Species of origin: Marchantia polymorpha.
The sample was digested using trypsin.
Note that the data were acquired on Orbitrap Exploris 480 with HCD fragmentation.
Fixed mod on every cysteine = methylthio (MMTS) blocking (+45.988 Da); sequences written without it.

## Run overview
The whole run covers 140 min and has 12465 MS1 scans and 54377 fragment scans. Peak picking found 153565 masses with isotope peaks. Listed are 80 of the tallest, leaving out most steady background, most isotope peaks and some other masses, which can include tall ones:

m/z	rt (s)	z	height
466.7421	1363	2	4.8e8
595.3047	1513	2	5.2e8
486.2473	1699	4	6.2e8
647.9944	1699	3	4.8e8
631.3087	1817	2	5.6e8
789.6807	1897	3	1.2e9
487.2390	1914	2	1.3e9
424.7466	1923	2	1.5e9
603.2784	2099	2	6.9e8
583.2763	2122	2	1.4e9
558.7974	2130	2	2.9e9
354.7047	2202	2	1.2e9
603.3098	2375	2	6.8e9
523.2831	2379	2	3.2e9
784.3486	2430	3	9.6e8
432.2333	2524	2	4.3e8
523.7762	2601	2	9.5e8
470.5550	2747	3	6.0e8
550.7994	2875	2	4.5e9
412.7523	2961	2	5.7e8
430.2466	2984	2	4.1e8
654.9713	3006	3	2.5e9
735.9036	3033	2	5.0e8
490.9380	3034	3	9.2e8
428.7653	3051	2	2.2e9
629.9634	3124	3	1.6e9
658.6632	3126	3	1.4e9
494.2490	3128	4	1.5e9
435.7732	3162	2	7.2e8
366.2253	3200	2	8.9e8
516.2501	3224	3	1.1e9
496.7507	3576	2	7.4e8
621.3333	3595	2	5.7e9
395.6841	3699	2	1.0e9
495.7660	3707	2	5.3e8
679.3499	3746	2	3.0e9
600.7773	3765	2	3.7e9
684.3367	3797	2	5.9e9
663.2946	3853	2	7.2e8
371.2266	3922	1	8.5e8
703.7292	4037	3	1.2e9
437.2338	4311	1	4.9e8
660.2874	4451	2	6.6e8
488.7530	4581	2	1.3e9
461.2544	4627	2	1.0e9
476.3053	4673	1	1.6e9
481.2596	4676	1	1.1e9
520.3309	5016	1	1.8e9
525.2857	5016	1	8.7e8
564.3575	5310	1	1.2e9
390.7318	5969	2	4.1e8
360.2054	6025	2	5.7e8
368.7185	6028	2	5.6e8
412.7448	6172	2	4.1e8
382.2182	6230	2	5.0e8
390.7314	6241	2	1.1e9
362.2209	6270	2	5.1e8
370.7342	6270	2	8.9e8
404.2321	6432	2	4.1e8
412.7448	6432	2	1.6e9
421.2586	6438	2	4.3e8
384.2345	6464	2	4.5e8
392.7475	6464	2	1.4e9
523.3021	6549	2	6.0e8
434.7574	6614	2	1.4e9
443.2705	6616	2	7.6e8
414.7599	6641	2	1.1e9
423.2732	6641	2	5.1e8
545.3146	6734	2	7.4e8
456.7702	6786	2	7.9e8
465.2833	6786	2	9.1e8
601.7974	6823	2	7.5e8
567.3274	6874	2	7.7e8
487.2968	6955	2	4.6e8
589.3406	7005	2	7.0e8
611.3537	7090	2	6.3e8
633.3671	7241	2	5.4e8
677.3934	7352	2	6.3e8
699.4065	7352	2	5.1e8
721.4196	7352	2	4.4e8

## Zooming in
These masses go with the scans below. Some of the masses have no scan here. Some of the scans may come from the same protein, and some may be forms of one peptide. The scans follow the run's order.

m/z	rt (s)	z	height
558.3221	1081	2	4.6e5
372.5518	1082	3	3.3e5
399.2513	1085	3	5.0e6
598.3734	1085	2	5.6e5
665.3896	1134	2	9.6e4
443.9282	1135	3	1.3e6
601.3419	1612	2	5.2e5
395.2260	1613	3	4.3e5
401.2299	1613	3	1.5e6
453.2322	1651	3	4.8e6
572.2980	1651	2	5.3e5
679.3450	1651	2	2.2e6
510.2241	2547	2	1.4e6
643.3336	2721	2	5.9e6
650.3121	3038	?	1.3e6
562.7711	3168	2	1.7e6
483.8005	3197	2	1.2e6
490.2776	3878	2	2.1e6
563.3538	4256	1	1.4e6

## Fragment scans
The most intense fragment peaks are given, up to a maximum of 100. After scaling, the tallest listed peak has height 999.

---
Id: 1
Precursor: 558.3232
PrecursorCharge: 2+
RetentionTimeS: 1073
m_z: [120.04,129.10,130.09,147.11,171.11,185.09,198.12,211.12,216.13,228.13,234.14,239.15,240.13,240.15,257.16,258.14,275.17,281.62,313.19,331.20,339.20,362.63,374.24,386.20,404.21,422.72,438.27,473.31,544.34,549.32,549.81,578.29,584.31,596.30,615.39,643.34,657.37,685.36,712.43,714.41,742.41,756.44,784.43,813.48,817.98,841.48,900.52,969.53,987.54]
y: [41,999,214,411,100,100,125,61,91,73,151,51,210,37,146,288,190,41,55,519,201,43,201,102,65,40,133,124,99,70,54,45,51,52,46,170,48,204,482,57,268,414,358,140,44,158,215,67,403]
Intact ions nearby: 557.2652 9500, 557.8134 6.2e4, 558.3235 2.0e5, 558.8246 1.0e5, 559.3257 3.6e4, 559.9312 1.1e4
Peak annotations: 147.11 is y(1), 275.17 is y(2), 374.24 is y(3), 473.31 is y(4), 544.34 is y(5), 712.43 is y(7), 813.48 is y(8), 900.52 is y(9), 987.54 is y(10), 216.13 is b(2), 404.21 is b(4), 643.34 is b(7), 742.41 is b(8), 841.48 is b(9), 969.53 is b(10), 129.10 is y(1)-H2O, 130.09 is y(1)-NH3, 257.16 is y(2)-H2O, 258.14 is y(2)-NH3, 198.12 is b(2)-H2O, 386.20 is b(4)-H2O, 549.32 is prec-H2O(2+), 549.81 is prec-NH3(2+), 171.11 is internal-AV, 228.13 is internal-VQ, 240.13 is internal-PAA, 339.20 is internal-PAAV, 438.27 is internal-PAAVV
Rank 1: KSSTPAAVVQK [very strong]

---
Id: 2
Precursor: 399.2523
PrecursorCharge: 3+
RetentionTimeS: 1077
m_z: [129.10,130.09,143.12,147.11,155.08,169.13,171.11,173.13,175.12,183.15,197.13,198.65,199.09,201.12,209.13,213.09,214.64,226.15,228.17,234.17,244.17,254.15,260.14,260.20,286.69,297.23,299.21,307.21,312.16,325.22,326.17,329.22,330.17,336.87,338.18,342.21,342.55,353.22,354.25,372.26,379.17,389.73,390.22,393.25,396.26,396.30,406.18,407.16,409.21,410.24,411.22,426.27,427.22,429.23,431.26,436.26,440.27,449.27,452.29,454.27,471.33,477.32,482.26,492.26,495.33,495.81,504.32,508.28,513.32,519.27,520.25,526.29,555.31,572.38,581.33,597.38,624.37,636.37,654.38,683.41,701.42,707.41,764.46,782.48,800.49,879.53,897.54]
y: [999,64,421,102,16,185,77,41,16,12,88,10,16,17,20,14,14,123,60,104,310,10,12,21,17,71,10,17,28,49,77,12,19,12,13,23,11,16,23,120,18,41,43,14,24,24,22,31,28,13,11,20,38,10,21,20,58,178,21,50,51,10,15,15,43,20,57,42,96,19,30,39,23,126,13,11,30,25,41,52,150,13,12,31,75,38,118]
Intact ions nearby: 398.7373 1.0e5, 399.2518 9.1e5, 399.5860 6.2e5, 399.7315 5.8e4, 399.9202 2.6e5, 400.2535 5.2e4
Peak annotations: 147.11 is y(1), 244.17 is y(2), 372.26 is y(3), 471.33 is y(4), 572.38 is y(5), 286.69 is y(5)(2+), 701.42 is y(6), 800.49 is y(7), 897.54 is y(8), 449.27 is y(8)(2+), 513.32 is y(9)(2+), 342.55 is y(9)(3+), 171.11 is b(2), 299.21 is b(3), 396.26 is b(4), 495.33 is b(5), 624.37 is b(6), 129.10 is y(1)-H2O, 130.09 is y(1)-NH3, 226.15 is y(2)-H2O, 354.25 is y(3)-H2O, 683.41 is y(6)-H2O, 342.21 is y(6)-H2O(2+), 782.48 is y(7)-H2O, 879.53 is y(8)-H2O, 440.27 is y(8)-H2O(2+), 504.32 is y(9)-H2O(2+), 477.32 is b(5)-H2O, 707.41 is b(7)-H2O, 143.12 is a(2), 393.25 is prec-H2O(3+), 169.13 is internal-PV-CO, 173.13 is internal-TV-CO, 197.13 is internal-PV, 201.12 is internal-TV, 228.17 is internal-VK, 312.16 is internal-VET-H2O, 325.22 is internal-VKP, 326.17 is internal-PVE, 329.22 is internal-TVK, 330.17 is internal-VET, 426.27 is internal-TVKP, 427.22 is internal-PVET, 429.23 is internal-VETV, 454.27 is internal-KPVE, 526.29 is internal-PVETV, 654.38 is internal-PVETVK
Rank 1: AVKPVETVKPK [very strong]

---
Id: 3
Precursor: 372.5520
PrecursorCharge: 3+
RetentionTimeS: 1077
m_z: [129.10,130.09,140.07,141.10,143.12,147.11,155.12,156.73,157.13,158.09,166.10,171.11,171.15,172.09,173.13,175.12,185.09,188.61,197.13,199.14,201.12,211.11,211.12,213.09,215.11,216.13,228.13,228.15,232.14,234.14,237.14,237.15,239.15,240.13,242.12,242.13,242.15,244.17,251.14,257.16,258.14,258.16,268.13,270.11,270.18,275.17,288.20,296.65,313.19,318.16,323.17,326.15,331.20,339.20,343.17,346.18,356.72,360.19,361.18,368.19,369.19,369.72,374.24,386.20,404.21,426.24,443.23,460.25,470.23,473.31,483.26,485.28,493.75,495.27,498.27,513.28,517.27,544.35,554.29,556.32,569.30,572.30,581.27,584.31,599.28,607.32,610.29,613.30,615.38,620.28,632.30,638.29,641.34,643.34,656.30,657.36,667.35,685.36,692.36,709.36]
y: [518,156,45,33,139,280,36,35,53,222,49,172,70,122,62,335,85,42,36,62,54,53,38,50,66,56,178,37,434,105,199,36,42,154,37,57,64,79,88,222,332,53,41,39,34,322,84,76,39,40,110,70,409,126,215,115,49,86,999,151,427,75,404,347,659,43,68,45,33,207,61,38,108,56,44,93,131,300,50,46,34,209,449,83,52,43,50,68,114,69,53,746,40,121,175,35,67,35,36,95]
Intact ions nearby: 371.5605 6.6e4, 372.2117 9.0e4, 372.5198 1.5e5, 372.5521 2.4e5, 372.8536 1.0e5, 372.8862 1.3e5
The same neutral mass as scan 1, at another charge and at about the same time. Shared peaks include that scan's b(2), b(4), b(7), y(1), y(2), y(3), y(4) and y(5).
Peak annotations: 147.11 is y(1), 275.17 is y(2), 374.24 is y(3), 473.31 is y(4), 544.35 is y(5), 615.38 is y(6), 356.72 is y(7)(2+), 216.13 is b(2), 404.21 is b(4), 251.14 is b(5)(2+), 572.30 is b(6), 643.34 is b(7), 129.10 is y(1)-H2O, 130.09 is y(1)-NH3, 257.16 is y(2)-H2O, 258.14 is y(2)-NH3, 386.20 is b(4)-H2O, 242.13 is b(5)-H2O(2+), 554.29 is b(6)-H2O, 240.13 is internal-PAA, 242.15 is internal-AAV, 270.18 is internal-AVV, 339.20 is internal-PAAV
Rank 1: KSSTPAAVVQK [very strong]

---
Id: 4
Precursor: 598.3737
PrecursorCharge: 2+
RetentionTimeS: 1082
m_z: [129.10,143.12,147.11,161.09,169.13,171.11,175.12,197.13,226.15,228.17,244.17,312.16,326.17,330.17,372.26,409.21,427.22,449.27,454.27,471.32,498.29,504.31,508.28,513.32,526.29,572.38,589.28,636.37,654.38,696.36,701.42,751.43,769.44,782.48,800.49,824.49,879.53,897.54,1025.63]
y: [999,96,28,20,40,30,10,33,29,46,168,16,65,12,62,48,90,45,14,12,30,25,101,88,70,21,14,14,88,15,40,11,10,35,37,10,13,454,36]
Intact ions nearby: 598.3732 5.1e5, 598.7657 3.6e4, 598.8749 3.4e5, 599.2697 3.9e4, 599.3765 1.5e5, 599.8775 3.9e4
Same neutral mass as scan 2, in a different charge state and at about the same time. Recurring here: scan 2's y(3), y(4), y(5), y(6), y(7), y(8), y(8)(2+) and y(9)(2+).
Peak annotations: 147.11 is y(1), 244.17 is y(2), 372.26 is y(3), 471.32 is y(4), 572.38 is y(5), 701.42 is y(6), 800.49 is y(7), 897.54 is y(8), 449.27 is y(8)(2+), 1025.63 is y(9), 513.32 is y(9)(2+), 171.11 is b(2), 824.49 is b(8), 129.10 is y(1)-H2O, 226.15 is y(2)-H2O, 782.48 is y(7)-H2O, 879.53 is y(8)-H2O, 504.31 is y(9)-H2O(2+), 143.12 is a(2), 169.13 is internal-PV-CO, 197.13 is internal-PV, 228.17 is internal-VK, 312.16 is internal-VET-H2O, 326.17 is internal-PVE, 330.17 is internal-VET, 427.22 is internal-PVET, 454.27 is internal-KPVE, 526.29 is internal-PVETV, 654.38 is internal-PVETVK
Rank 1: AVKPVETVKPK [very strong]

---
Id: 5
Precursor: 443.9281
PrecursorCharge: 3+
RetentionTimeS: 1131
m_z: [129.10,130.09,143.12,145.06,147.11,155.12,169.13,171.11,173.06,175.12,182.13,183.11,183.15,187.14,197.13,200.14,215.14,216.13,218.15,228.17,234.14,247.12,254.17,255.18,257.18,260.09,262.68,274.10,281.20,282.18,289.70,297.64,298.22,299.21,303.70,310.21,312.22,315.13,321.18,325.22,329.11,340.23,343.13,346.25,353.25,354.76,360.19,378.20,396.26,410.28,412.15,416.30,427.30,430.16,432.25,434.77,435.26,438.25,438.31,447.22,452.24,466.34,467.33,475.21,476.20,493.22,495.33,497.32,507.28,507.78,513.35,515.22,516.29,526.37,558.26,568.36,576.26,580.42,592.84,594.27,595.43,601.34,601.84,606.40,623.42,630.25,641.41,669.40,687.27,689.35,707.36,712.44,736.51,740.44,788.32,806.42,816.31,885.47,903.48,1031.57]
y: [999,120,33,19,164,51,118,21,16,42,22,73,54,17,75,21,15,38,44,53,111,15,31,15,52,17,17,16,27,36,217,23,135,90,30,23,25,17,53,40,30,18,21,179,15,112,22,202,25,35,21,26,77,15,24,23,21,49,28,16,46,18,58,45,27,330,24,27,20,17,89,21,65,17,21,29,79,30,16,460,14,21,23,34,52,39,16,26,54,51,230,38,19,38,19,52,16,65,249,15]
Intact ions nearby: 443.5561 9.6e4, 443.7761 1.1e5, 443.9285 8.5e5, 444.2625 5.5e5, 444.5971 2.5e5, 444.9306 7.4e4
Peak annotations: 147.11 is y(1), 234.14 is y(2), 321.18 is y(3), 378.20 is y(4), 493.22 is y(5), 247.12 is y(5)(2+), 594.27 is y(6), 297.64 is y(6)(2+), 707.36 is y(7), 806.42 is y(8), 903.48 is y(9), 452.24 is y(9)(2+), 1031.57 is y(10), 516.29 is y(10)(2+), 601.34 is y(12)(2+), 200.14 is b(2), 299.21 is b(3), 427.30 is b(4), 262.68 is b(5)(2+), 623.42 is b(6), 312.22 is b(6)(2+), 736.51 is b(7), 129.10 is y(1)-H2O, 130.09 is y(1)-NH3, 216.13 is y(2)-H2O, 360.19 is y(4)-H2O, 475.21 is y(5)-H2O, 476.20 is y(5)-NH3, 576.26 is y(6)-H2O, 689.35 is y(7)-H2O, 885.47 is y(9)-H2O, 507.28 is y(10)-H2O(2+), 507.78 is y(10)-NH3(2+), 182.13 is b(2)-H2O, 183.11 is b(2)-NH3, 281.20 is b(3)-H2O, 282.18 is b(3)-NH3, 410.28 is b(4)-NH3, 254.17 is b(5)-NH3(2+), 606.40 is b(6)-NH3, 303.70 is b(6)-NH3(2+), 595.43 is a(6), 438.25 is prec-NH3(3+), 143.12 is internal-AV-CO, 145.06 is internal-GS, 169.13 is internal-PV-CO, 171.11 is internal-AV, 173.06 is internal-N(+0.98)G, 187.14 is internal-LT-CO, 197.13 is internal-PV, 215.14 is internal-LT, 228.17 is internal-VK, 260.09 is internal-N(+0.98)GS, 274.10 is internal-TN(+0.98)G, 310.21 is internal-PVL, 325.22 is internal-VKP, 396.26 is internal-AVKP, 438.31 is internal-KPVL, 601.84 is y(12)(2+) 13C
Rank 1: KAVKPVLTN(+0.98)GSSK [very strong]

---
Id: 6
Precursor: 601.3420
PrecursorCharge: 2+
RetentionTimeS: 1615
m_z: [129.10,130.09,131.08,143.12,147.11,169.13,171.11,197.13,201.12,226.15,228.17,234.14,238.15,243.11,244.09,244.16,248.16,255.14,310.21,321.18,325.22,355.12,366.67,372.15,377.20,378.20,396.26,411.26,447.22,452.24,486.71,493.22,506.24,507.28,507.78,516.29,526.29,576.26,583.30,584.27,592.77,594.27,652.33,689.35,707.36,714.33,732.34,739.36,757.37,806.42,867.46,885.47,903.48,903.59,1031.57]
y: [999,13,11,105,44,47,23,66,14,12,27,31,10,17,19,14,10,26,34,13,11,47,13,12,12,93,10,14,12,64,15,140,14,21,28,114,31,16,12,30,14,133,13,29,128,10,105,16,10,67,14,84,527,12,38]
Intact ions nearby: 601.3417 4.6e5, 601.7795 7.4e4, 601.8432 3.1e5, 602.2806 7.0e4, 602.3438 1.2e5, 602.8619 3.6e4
Relative to scan 5, the neutral mass is about 128.09 Da lighter. Shared peaks include that scan's y(5), y(6), y(7), y(8), y(9), y(9)(2+), y(10) and y(10)(2+). Shifted by that mass: that scan's b(3) to 171.11 (b(2) here).
Peak annotations: 147.11 is y(1), 234.14 is y(2), 321.18 is y(3), 378.20 is y(4), 493.22 is y(5), 594.27 is y(6), 707.36 is y(7), 806.42 is y(8), 903.48 is y(9), 452.24 is y(9)(2+), 1031.57 is y(10), 516.29 is y(10)(2+), 171.11 is b(2), 396.26 is b(4), 129.10 is y(1)-H2O, 130.09 is y(1)-NH3, 576.26 is y(6)-H2O, 689.35 is y(7)-H2O, 885.47 is y(9)-H2O, 507.28 is y(10)-H2O(2+), 507.78 is y(10)-NH3(2+), 143.12 is a(2), 169.13 is internal-PV-CO, 197.13 is internal-PV, 226.15 is internal-KP, 228.17 is internal-VK, 310.21 is internal-PVL, 325.22 is internal-VKP, 411.26 is internal-PVLT, 526.29 is internal-PVLTN(+0.98), 583.30 is internal-PVLTN(+0.98)G
Rank 1: AVKPVLTN(+0.98)GSSK [very strong]

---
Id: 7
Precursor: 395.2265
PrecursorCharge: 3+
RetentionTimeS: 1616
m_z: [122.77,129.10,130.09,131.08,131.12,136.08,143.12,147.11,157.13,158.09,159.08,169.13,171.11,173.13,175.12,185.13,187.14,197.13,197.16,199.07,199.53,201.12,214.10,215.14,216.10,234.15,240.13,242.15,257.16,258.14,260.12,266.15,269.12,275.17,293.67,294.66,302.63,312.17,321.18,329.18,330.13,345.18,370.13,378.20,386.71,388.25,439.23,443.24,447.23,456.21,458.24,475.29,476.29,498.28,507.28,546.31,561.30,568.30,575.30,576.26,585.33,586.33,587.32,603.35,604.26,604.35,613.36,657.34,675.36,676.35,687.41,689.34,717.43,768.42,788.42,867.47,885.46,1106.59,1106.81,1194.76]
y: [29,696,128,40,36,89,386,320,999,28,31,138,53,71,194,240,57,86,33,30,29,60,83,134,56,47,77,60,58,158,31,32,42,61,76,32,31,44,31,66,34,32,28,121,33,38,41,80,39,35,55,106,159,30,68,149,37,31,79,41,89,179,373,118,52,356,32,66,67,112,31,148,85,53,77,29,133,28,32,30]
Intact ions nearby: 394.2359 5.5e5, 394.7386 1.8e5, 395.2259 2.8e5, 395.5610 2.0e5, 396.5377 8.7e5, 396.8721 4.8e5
Relative to scan 6, the neutral mass is about 18.01 Da lighter. Shared peaks include that scan's b(2), y(1), y(2), y(3) and y(4). Shifted by that mass, divided by the ion's charge: that scan's y(6) to 576.26, y(7) to 689.34, y(8) to 788.42, y(9) to 885.46, y(9)(2+) to 443.24.
Peak annotations: 147.11 is y(1), 234.15 is y(2), 321.18 is y(3), 378.20 is y(4), 576.26 is y(6), 689.34 is y(7), 345.18 is y(7)(2+), 788.42 is y(8), 885.46 is y(9), 443.24 is y(9)(2+), 507.28 is y(10)(2+), 171.11 is b(2), 129.10 is y(1)-H2O, 130.09 is y(1)-NH3, 498.28 is y(10)-H2O(2+), 143.12 is a(2)
Rank 1: AVKPVLTN(-17.03)GSSK [moderate]

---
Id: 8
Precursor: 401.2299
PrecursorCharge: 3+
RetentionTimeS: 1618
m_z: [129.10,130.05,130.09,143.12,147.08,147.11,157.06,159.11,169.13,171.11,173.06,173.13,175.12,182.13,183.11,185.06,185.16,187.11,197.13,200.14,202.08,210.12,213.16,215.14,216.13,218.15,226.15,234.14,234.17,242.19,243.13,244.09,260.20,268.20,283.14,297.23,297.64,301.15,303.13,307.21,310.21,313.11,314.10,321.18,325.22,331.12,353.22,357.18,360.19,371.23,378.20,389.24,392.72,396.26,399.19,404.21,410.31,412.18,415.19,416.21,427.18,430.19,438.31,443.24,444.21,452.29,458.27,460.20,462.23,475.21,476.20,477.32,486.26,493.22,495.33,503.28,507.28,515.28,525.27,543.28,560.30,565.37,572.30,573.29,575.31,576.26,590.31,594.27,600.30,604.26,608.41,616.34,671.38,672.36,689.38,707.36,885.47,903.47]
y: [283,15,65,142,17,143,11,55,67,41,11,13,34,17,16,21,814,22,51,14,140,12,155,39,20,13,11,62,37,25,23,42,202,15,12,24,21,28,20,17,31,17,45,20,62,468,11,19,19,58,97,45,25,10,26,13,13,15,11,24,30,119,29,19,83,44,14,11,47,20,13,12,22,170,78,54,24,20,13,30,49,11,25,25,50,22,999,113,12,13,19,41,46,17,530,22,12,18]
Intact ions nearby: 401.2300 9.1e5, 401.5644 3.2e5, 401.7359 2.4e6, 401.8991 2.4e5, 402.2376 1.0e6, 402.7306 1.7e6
The same neutral mass as scan 6, at another charge and at about the same time. The peaks in common include that scan's y(1), y(2), y(3), y(4), y(5), y(6), y(7) and y(9).
Peak annotations: 147.11 is y(1), 234.14 is y(2), 321.18 is y(3), 378.20 is y(4), 493.22 is y(5), 594.27 is y(6), 297.64 is y(6)(2+), 707.36 is y(7), 903.47 is y(9), 171.11 is b(2), 396.26 is b(4), 495.33 is b(5), 608.41 is b(6), 129.10 is y(1)-H2O, 130.09 is y(1)-NH3, 216.13 is y(2)-H2O, 360.19 is y(4)-H2O, 475.21 is y(5)-H2O, 476.20 is y(5)-NH3, 576.26 is y(6)-H2O, 885.47 is y(9)-H2O, 443.24 is y(9)-H2O(2+), 507.28 is y(10)-H2O(2+), 477.32 is b(5)-H2O, 143.12 is a(2)
Rank 1: AVKPVLTN(+0.98)GSSK [very strong]

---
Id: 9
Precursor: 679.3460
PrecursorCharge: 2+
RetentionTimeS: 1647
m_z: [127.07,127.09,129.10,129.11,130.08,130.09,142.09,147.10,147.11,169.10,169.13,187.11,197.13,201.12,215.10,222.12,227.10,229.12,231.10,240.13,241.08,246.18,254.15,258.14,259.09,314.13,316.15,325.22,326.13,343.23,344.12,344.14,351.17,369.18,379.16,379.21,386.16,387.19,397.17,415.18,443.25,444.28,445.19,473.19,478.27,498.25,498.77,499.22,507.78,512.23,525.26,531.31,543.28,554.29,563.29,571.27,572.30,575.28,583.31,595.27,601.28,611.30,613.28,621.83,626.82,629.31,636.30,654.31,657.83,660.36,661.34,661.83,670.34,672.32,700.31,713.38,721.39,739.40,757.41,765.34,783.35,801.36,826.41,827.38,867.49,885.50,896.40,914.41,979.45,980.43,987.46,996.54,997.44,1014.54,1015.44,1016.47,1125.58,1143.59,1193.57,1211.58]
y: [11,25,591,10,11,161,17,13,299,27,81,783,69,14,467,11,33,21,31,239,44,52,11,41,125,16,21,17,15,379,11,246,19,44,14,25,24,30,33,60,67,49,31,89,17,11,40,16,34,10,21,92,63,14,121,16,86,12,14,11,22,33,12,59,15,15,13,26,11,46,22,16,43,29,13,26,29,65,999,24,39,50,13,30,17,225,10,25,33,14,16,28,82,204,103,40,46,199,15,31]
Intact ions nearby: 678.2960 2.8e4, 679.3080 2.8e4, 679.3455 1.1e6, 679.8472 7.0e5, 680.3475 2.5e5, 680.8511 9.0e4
Peak annotations: 147.11 is y(1), 246.18 is y(2), 343.23 is y(3), 444.28 is y(4), 531.31 is y(5), 660.36 is y(6), 757.41 is y(7), 379.21 is y(7)(2+), 885.50 is y(8), 443.25 is y(8)(2+), 1014.54 is y(9), 507.78 is y(9)(2+), 1143.59 is y(10), 572.30 is y(10)(2+), 621.83 is y(11)(2+), 215.10 is b(2), 344.14 is b(3), 473.19 is b(4), 601.28 is b(5), 827.38 is b(7), 914.41 is b(8), 1211.58 is b(11), 129.10 is y(1)-H2O, 130.09 is y(1)-NH3, 325.22 is y(3)-H2O, 739.40 is y(7)-H2O, 867.49 is y(8)-H2O, 996.54 is y(9)-H2O, 498.77 is y(9)-H2O(2+), 1125.58 is y(10)-H2O, 563.29 is y(10)-H2O(2+), 326.13 is b(3)-H2O, 896.40 is b(8)-H2O, 997.44 is b(9)-H2O, 499.22 is b(9)-H2O(2+), 1193.57 is b(11)-H2O, 187.11 is a(2), 316.15 is a(3), 445.19 is a(4), 670.34 is prec-H2O(2+), 169.13 is internal-PV-CO, 197.13 is internal-PV, 201.12 is internal-VE-CO, 227.10 is internal-PE, 229.12 is internal-VE, 231.10 is internal-EE-CO, 240.13 is internal-EK-H2O, 241.08 is internal-EE-H2O, 258.14 is internal-EK, 259.09 is internal-EE, 314.13 is internal-PES, 369.18 is internal-EEK-H2O, 387.19 is internal-EEK, 415.18 is internal-PEST, 512.23 is internal-PESTP, 611.30 is internal-PESTPV
Rank 1: DVEEKPESTPVK [very strong]

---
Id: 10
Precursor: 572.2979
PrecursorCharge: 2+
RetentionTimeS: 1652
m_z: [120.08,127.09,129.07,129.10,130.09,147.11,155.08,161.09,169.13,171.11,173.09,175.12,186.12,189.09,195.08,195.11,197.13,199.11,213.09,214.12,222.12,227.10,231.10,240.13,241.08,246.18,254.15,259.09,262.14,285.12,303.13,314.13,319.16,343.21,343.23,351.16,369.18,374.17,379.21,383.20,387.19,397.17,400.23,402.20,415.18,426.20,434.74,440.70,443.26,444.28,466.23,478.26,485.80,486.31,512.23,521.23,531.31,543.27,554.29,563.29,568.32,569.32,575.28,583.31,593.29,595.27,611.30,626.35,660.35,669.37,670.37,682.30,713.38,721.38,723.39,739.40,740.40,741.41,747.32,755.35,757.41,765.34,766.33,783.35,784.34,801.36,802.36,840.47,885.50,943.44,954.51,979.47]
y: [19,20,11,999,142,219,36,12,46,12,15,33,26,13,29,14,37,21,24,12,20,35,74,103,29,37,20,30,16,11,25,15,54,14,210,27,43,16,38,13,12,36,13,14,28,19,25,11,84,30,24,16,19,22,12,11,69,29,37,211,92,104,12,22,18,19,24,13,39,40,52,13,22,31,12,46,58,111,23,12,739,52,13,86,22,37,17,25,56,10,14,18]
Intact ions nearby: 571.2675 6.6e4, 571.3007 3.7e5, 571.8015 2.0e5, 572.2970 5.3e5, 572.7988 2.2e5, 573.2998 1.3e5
Relative to scan 9, this peptide measures about 214.10 Da lighter. The two peak together, so the shorter may have broken off the longer in the ion source. Shared peaks include scan 9's y(3), y(4), y(5), y(6), y(7), y(7)(2+), y(8) and y(8)(2+). Shifted by that mass: that scan's b(4) to 259.09 (b(2) here), b(5) to 387.19 (b(3) here).
Peak annotations: 147.11 is y(1), 246.18 is y(2), 343.23 is y(3), 444.28 is y(4), 531.31 is y(5), 660.35 is y(6), 757.41 is y(7), 379.21 is y(7)(2+), 885.50 is y(8), 443.26 is y(8)(2+), 259.09 is b(2), 387.19 is b(3), 801.36 is b(7), 129.10 is y(1)-H2O, 130.09 is y(1)-NH3, 739.40 is y(7)-H2O, 434.74 is y(8)-NH3(2+), 241.08 is b(2)-H2O, 369.18 is b(3)-H2O, 466.23 is b(4)-H2O, 595.27 is b(5)-H2O, 682.30 is b(6)-H2O, 783.35 is b(7)-H2O, 440.70 is b(8)-H2O(2+), 979.47 is b(9)-H2O, 231.10 is a(2), 563.29 is prec-H2O(2+), 161.09 is internal-ST-CO, 169.13 is internal-PV-CO, 171.11 is internal-TP-CO, 189.09 is internal-ST, 197.13 is internal-PV, 199.11 is internal-TP, 227.10 is internal-PE, 314.13 is internal-PES, 415.18 is internal-PEST, 512.23 is internal-PESTP, 611.30 is internal-PESTPV
Rank 1: EEKPESTPVK [very strong]

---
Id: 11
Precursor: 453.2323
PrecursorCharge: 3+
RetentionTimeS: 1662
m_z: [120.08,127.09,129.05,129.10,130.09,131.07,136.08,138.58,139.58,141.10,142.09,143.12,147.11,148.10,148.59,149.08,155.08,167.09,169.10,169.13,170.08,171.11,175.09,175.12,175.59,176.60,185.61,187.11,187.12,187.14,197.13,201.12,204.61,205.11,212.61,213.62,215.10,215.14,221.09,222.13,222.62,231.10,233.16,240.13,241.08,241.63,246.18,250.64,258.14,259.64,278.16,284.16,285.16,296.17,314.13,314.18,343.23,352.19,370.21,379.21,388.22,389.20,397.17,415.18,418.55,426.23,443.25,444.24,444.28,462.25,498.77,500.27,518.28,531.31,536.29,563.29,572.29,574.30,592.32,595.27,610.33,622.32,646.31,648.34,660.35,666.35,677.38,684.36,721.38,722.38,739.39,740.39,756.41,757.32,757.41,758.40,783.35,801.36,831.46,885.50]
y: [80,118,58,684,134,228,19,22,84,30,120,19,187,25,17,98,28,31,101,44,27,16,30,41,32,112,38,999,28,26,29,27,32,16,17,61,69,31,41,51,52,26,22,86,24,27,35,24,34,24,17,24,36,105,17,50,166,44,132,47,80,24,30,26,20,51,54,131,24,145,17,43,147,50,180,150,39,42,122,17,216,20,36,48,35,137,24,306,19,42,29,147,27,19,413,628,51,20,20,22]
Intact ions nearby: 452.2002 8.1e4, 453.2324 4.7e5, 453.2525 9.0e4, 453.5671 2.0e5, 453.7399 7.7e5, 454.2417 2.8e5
The same neutral mass as scan 9, in a different charge state and at about the same time. Recurring here: scan 9's y(4), y(5), y(6), y(7), y(7)(2+), y(8), y(8)(2+) and y(10)(2+).
Peak annotations: 147.11 is y(1), 246.18 is y(2), 343.23 is y(3), 444.28 is y(4), 531.31 is y(5), 660.35 is y(6), 757.41 is y(7), 379.21 is y(7)(2+), 885.50 is y(8), 443.25 is y(8)(2+), 572.29 is y(10)(2+), 215.10 is b(2), 129.10 is y(1)-H2O, 130.09 is y(1)-NH3, 739.39 is y(7)-H2O, 498.77 is y(9)-H2O(2+), 563.29 is y(10)-H2O(2+), 187.11 is a(2), 314.13 is internal-PES, 415.18 is internal-PEST
Rank 1: DVEEKPESTPVK [very strong]

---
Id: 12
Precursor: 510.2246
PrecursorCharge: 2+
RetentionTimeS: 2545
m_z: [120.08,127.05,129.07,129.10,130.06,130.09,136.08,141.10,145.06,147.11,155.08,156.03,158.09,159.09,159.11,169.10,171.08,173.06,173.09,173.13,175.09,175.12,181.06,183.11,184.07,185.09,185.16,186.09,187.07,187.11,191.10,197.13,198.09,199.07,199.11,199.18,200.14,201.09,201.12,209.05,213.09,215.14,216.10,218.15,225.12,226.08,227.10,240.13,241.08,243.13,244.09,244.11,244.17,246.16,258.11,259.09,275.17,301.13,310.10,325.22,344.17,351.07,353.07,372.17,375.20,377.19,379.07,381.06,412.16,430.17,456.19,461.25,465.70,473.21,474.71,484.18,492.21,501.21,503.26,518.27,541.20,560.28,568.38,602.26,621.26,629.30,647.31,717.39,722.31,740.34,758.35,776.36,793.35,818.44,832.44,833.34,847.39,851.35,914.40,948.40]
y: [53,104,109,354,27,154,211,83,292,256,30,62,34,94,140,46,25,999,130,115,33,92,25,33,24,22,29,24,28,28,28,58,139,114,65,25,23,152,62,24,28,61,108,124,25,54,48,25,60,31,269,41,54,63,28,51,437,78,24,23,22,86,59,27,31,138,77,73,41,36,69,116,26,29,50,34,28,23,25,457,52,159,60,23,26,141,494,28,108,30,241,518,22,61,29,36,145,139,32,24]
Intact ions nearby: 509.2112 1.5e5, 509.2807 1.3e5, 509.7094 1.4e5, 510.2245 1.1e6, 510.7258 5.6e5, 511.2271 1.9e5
Peak annotations: 147.11 is y(1), 218.15 is y(2), 275.17 is y(3), 461.25 is y(4), 518.27 is y(5), 647.31 is y(6), 776.36 is y(7), 847.39 is y(8), 173.06 is b(2), 244.09 is b(3), 129.10 is y(1)-H2O, 130.09 is y(1)-NH3, 200.14 is y(2)-H2O, 201.12 is y(2)-NH3, 629.30 is y(6)-H2O, 758.35 is y(7)-H2O, 226.08 is b(3)-H2O, 145.06 is a(2), 216.10 is a(3), 129.07 is internal-GA, 173.09 is internal-AE-CO, 187.07 is internal-EG, 201.09 is internal-AE, 241.08 is internal-EE-H2O, 244.11 is internal-GW, 258.11 is internal-GAE, 259.09 is internal-EE, 301.13 is internal-GWG, 372.17 is internal-GWGA, 430.17 is internal-EGWG, 159.09 is Imm-W
Rank 1: DGAEEGWGAK [very strong]

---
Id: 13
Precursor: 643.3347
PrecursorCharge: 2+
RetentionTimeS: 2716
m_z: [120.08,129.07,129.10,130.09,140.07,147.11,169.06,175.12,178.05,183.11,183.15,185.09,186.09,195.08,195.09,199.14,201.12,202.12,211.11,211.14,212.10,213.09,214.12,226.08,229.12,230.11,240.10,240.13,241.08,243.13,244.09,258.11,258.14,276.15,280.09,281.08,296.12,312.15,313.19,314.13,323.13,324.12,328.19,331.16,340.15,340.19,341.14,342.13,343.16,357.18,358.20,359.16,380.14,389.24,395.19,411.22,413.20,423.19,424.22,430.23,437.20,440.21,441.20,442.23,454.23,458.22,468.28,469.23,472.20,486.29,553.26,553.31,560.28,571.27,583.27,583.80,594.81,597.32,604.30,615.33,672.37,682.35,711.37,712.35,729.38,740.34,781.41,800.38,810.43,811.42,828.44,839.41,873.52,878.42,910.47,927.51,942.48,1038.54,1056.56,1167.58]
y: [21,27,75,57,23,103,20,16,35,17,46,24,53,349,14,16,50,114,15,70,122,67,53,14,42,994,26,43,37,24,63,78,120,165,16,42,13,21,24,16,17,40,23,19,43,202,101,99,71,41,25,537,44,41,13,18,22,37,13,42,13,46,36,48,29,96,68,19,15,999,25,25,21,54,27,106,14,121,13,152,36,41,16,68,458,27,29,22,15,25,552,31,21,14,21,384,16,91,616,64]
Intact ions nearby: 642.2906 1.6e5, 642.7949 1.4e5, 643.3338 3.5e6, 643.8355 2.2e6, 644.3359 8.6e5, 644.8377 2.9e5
Peak annotations: 147.11 is y(1), 276.15 is y(2), 389.24 is y(3), 486.29 is y(4), 615.33 is y(5), 729.38 is y(6), 828.44 is y(7), 927.51 is y(8), 1056.56 is y(9), 230.11 is b(2), 359.16 is b(3), 458.22 is b(4), 800.38 is b(7), 129.10 is y(1)-H2O, 130.09 is y(1)-NH3, 258.14 is y(2)-H2O, 468.28 is y(4)-H2O, 597.32 is y(5)-H2O, 711.37 is y(6)-H2O, 712.35 is y(6)-NH3, 810.43 is y(7)-H2O, 811.42 is y(7)-NH3, 1038.54 is y(9)-H2O, 1167.58 is y(10)-NH3, 583.80 is y(10)-H2O(2+), 212.10 is b(2)-H2O, 213.09 is b(2)-NH3, 341.14 is b(3)-H2O, 342.13 is b(3)-NH3, 440.21 is b(4)-H2O, 441.20 is b(4)-NH3, 202.12 is a(2), 331.16 is a(3), 430.23 is a(4), 183.15 is internal-PL-CO, 199.14 is internal-VV, 201.12 is internal-EV-CO, 211.11 is internal-EV-H2O, 211.14 is internal-PL, 214.12 is internal-VN, 226.08 is internal-NE-H2O, 229.12 is internal-EV, 240.10 is internal-QE-H2O, 243.13 is internal-LE, 244.09 is internal-NE, 258.11 is internal-QE, 313.19 is internal-VVN, 328.19 is internal-EVV, 340.19 is internal-EPL, 343.16 is internal-VNE, 357.18 is internal-QEV, 442.23 is internal-EVVN, 454.23 is internal-NEPL, 469.23 is internal-EPLE
Rank 1: TQEVVNEPLEK [very strong]

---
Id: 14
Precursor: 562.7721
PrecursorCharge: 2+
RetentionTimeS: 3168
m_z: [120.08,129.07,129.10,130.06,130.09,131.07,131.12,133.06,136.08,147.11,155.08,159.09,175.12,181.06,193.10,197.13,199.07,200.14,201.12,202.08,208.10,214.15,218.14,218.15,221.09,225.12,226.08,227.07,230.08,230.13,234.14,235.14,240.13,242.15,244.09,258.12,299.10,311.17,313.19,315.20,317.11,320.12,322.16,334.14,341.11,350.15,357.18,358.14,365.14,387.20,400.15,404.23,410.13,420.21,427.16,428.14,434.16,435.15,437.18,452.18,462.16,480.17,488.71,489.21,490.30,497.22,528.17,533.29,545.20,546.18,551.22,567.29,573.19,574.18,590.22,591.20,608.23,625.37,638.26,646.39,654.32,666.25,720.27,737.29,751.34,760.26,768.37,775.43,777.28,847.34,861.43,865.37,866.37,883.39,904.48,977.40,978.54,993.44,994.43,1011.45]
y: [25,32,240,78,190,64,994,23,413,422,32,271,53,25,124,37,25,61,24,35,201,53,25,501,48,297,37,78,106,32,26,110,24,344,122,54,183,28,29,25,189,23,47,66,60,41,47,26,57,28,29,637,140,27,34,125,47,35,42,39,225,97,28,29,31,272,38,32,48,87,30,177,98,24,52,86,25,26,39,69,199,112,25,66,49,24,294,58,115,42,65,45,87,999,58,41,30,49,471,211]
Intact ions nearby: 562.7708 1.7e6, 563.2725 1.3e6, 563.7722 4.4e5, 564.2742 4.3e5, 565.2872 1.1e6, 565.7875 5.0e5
Peak annotations: 147.11 is y(1), 218.15 is y(2), 404.23 is y(3), 567.29 is y(4), 654.32 is y(5), 768.37 is y(6), 883.39 is y(7), 1011.45 is y(8), 242.15 is b(2), 357.18 is b(3), 129.10 is y(1)-H2O, 130.09 is y(1)-NH3, 200.14 is y(2)-H2O, 201.12 is y(2)-NH3, 387.20 is y(3)-NH3, 751.34 is y(6)-NH3, 865.37 is y(7)-H2O, 866.37 is y(7)-NH3, 993.44 is y(8)-H2O, 994.43 is y(8)-NH3, 497.22 is y(8)-H2O(2+), 225.12 is b(2)-NH3, 214.15 is a(2), 202.08 is internal-NS, 230.08 is internal-DN, 230.13 is internal-WA-CO, 244.09 is internal-QD, 258.12 is internal-WA, 299.10 is internal-DNS-H2O, 317.11 is internal-DNS, 322.16 is internal-YW-CO, 350.15 is internal-YW, 358.14 is internal-QDN, 365.14 is internal-NSY, 437.18 is internal-SYW, 480.17 is internal-DNSY, 551.22 is internal-NSYW, 136.08 is Imm-Y, 159.09 is Imm-W
Rank 1: LQDNSYWAK [very strong]

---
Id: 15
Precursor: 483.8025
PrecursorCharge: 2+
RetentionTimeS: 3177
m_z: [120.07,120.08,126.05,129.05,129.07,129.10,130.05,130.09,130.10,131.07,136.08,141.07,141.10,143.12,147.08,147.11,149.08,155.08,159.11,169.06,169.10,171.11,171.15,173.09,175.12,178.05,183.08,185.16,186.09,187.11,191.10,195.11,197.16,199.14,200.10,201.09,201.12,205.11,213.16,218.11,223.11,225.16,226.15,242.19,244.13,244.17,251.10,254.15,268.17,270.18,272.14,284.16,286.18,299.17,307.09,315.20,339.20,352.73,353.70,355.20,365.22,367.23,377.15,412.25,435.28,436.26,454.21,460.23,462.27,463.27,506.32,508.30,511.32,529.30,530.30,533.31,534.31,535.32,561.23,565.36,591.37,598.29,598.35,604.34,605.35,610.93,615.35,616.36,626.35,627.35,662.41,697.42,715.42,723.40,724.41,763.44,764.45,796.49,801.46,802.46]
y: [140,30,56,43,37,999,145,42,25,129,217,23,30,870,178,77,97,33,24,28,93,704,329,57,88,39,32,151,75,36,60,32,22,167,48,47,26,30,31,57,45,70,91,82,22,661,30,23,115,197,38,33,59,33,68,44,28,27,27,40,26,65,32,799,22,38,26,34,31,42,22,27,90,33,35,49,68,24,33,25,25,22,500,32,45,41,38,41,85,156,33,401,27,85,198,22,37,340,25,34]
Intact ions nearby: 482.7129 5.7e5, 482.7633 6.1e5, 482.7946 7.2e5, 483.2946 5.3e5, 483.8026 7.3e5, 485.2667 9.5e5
Peak annotations: 147.11 is y(1), 244.17 is y(2), 315.20 is y(3), 412.25 is y(4), 511.32 is y(5), 598.35 is y(6), 697.42 is y(7), 796.49 is y(8), 171.11 is b(2), 270.18 is b(3), 129.10 is y(1)-H2O, 130.09 is y(1)-NH3, 226.15 is y(2)-H2O, 143.12 is a(2), 242.19 is a(3), 141.10 is internal-PA-CO, 159.11 is internal-VS-CO, 169.10 is internal-PA, 171.15 is internal-VV-CO, 187.11 is internal-VS, 199.14 is internal-VV, 268.17 is internal-VPA, 284.16 is internal-SVP, 286.18 is internal-VVS, 355.20 is internal-SVPA, 365.22 is internal-VPAP
Rank 1: AVVVSVPAPK [very strong]

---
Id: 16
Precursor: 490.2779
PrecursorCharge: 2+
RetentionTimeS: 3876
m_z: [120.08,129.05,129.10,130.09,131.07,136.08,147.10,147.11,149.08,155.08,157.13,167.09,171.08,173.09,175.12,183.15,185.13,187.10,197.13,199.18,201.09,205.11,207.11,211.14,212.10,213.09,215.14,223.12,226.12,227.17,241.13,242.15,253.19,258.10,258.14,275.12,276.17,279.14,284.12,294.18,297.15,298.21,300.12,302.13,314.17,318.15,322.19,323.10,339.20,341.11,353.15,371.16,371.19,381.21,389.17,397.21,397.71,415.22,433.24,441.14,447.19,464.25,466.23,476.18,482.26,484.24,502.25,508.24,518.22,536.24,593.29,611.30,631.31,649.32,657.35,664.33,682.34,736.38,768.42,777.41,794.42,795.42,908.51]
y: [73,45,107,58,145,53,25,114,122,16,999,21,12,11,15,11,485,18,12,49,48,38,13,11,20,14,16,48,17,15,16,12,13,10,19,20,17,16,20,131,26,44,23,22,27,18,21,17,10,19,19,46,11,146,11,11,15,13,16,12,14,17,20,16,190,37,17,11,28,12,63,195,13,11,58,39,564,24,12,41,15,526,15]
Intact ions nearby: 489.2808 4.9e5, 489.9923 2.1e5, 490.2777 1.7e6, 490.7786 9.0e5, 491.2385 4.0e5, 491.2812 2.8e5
Peak annotations: 147.11 is y(1), 294.18 is y(2), 381.21 is y(3), 482.26 is y(4), 611.30 is y(5), 682.34 is y(6), 795.42 is y(7), 908.51 is y(8), 185.13 is b(2), 298.21 is b(3), 129.10 is y(1)-H2O, 130.09 is y(1)-NH3, 276.17 is y(2)-H2O, 464.25 is y(4)-H2O, 593.29 is y(5)-H2O, 664.33 is y(6)-H2O, 777.41 is y(7)-H2O, 157.13 is a(2), 173.09 is internal-AE-CO, 199.18 is internal-LL-CO, 201.09 is internal-AE, 227.17 is internal-LL, 284.12 is internal-AET-H2O, 302.13 is internal-AET, 314.17 is internal-LAE, 389.17 is internal-AETS, 415.22 is internal-LAET, 120.08 is Imm-F
Rank 1: ALLAETSFK [very strong]

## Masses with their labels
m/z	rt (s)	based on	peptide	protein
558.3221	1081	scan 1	KSSTPAAVVQK	Srp40 C-terminal domain-containing protein (A0AAF6BZL0)
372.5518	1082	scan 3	KSSTPAAVVQK	Srp40 C-terminal domain-containing protein (A0AAF6BZL0)
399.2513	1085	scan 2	AVKPVETVKPK	Srp40 C-terminal domain-containing protein (A0AAF6BZL0)
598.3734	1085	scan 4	AVKPVETVKPK	Srp40 C-terminal domain-containing protein (A0AAF6BZL0)
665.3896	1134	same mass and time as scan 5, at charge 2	KAVKPVLTN(+0.98)GSSK	Srp40 C-terminal domain-containing protein (A0AAF6BZL0)
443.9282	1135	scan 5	KAVKPVLTN(+0.98)GSSK	Srp40 C-terminal domain-containing protein (A0AAF6BZL0)
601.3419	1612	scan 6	AVKPVLTN(+0.98)GSSK	Srp40 C-terminal domain-containing protein (A0AAF6BZL0)
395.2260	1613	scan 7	AVKPVLTN(-17.03)GSSK (uncertain)	Srp40 C-terminal domain-containing protein (A0AAF6BZL0), if the peptide is right
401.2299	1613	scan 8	AVKPVLTN(+0.98)GSSK	Srp40 C-terminal domain-containing protein (A0AAF6BZL0)
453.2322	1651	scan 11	DVEEKPESTPVK	Srp40 C-terminal domain-containing protein (A0AAF6BZL0)
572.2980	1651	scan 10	EEKPESTPVK	Srp40 C-terminal domain-containing protein (A0AAF6BZL0)
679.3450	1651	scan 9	DVEEKPESTPVK	Srp40 C-terminal domain-containing protein (A0AAF6BZL0)
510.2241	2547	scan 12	DGAEEGWGAK	Srp40 C-terminal domain-containing protein (A0AAF6BZL0)
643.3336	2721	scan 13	TQEVVNEPLEK	Srp40 C-terminal domain-containing protein (A0AAF6BZL0)
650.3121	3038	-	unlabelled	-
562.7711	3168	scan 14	LQDNSYWAK	Srp40 C-terminal domain-containing protein (A0AAF6BZL0)
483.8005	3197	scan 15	AVVVSVPAPK	Srp40 C-terminal domain-containing protein (A0AAF6BZL0)
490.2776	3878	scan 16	ALLAETSFK	Srp40 C-terminal domain-containing protein (A0AAF6BZL0)
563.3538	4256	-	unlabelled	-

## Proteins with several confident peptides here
- Scans 1, 2, 3, 4, 5, 6, 8, 9, 10, 11, 12, 13, 14, 15 and 16: 11 peptides of Srp40 C-terminal domain-containing protein (Mp_7g14560, A0AAF6BZL0). These scans cover residues 44-52, 81-91, 122-134, 164-173, 442-452, 569-579, 662-673 and 726-744 of its 790 residues. Scan 7 may belong here too.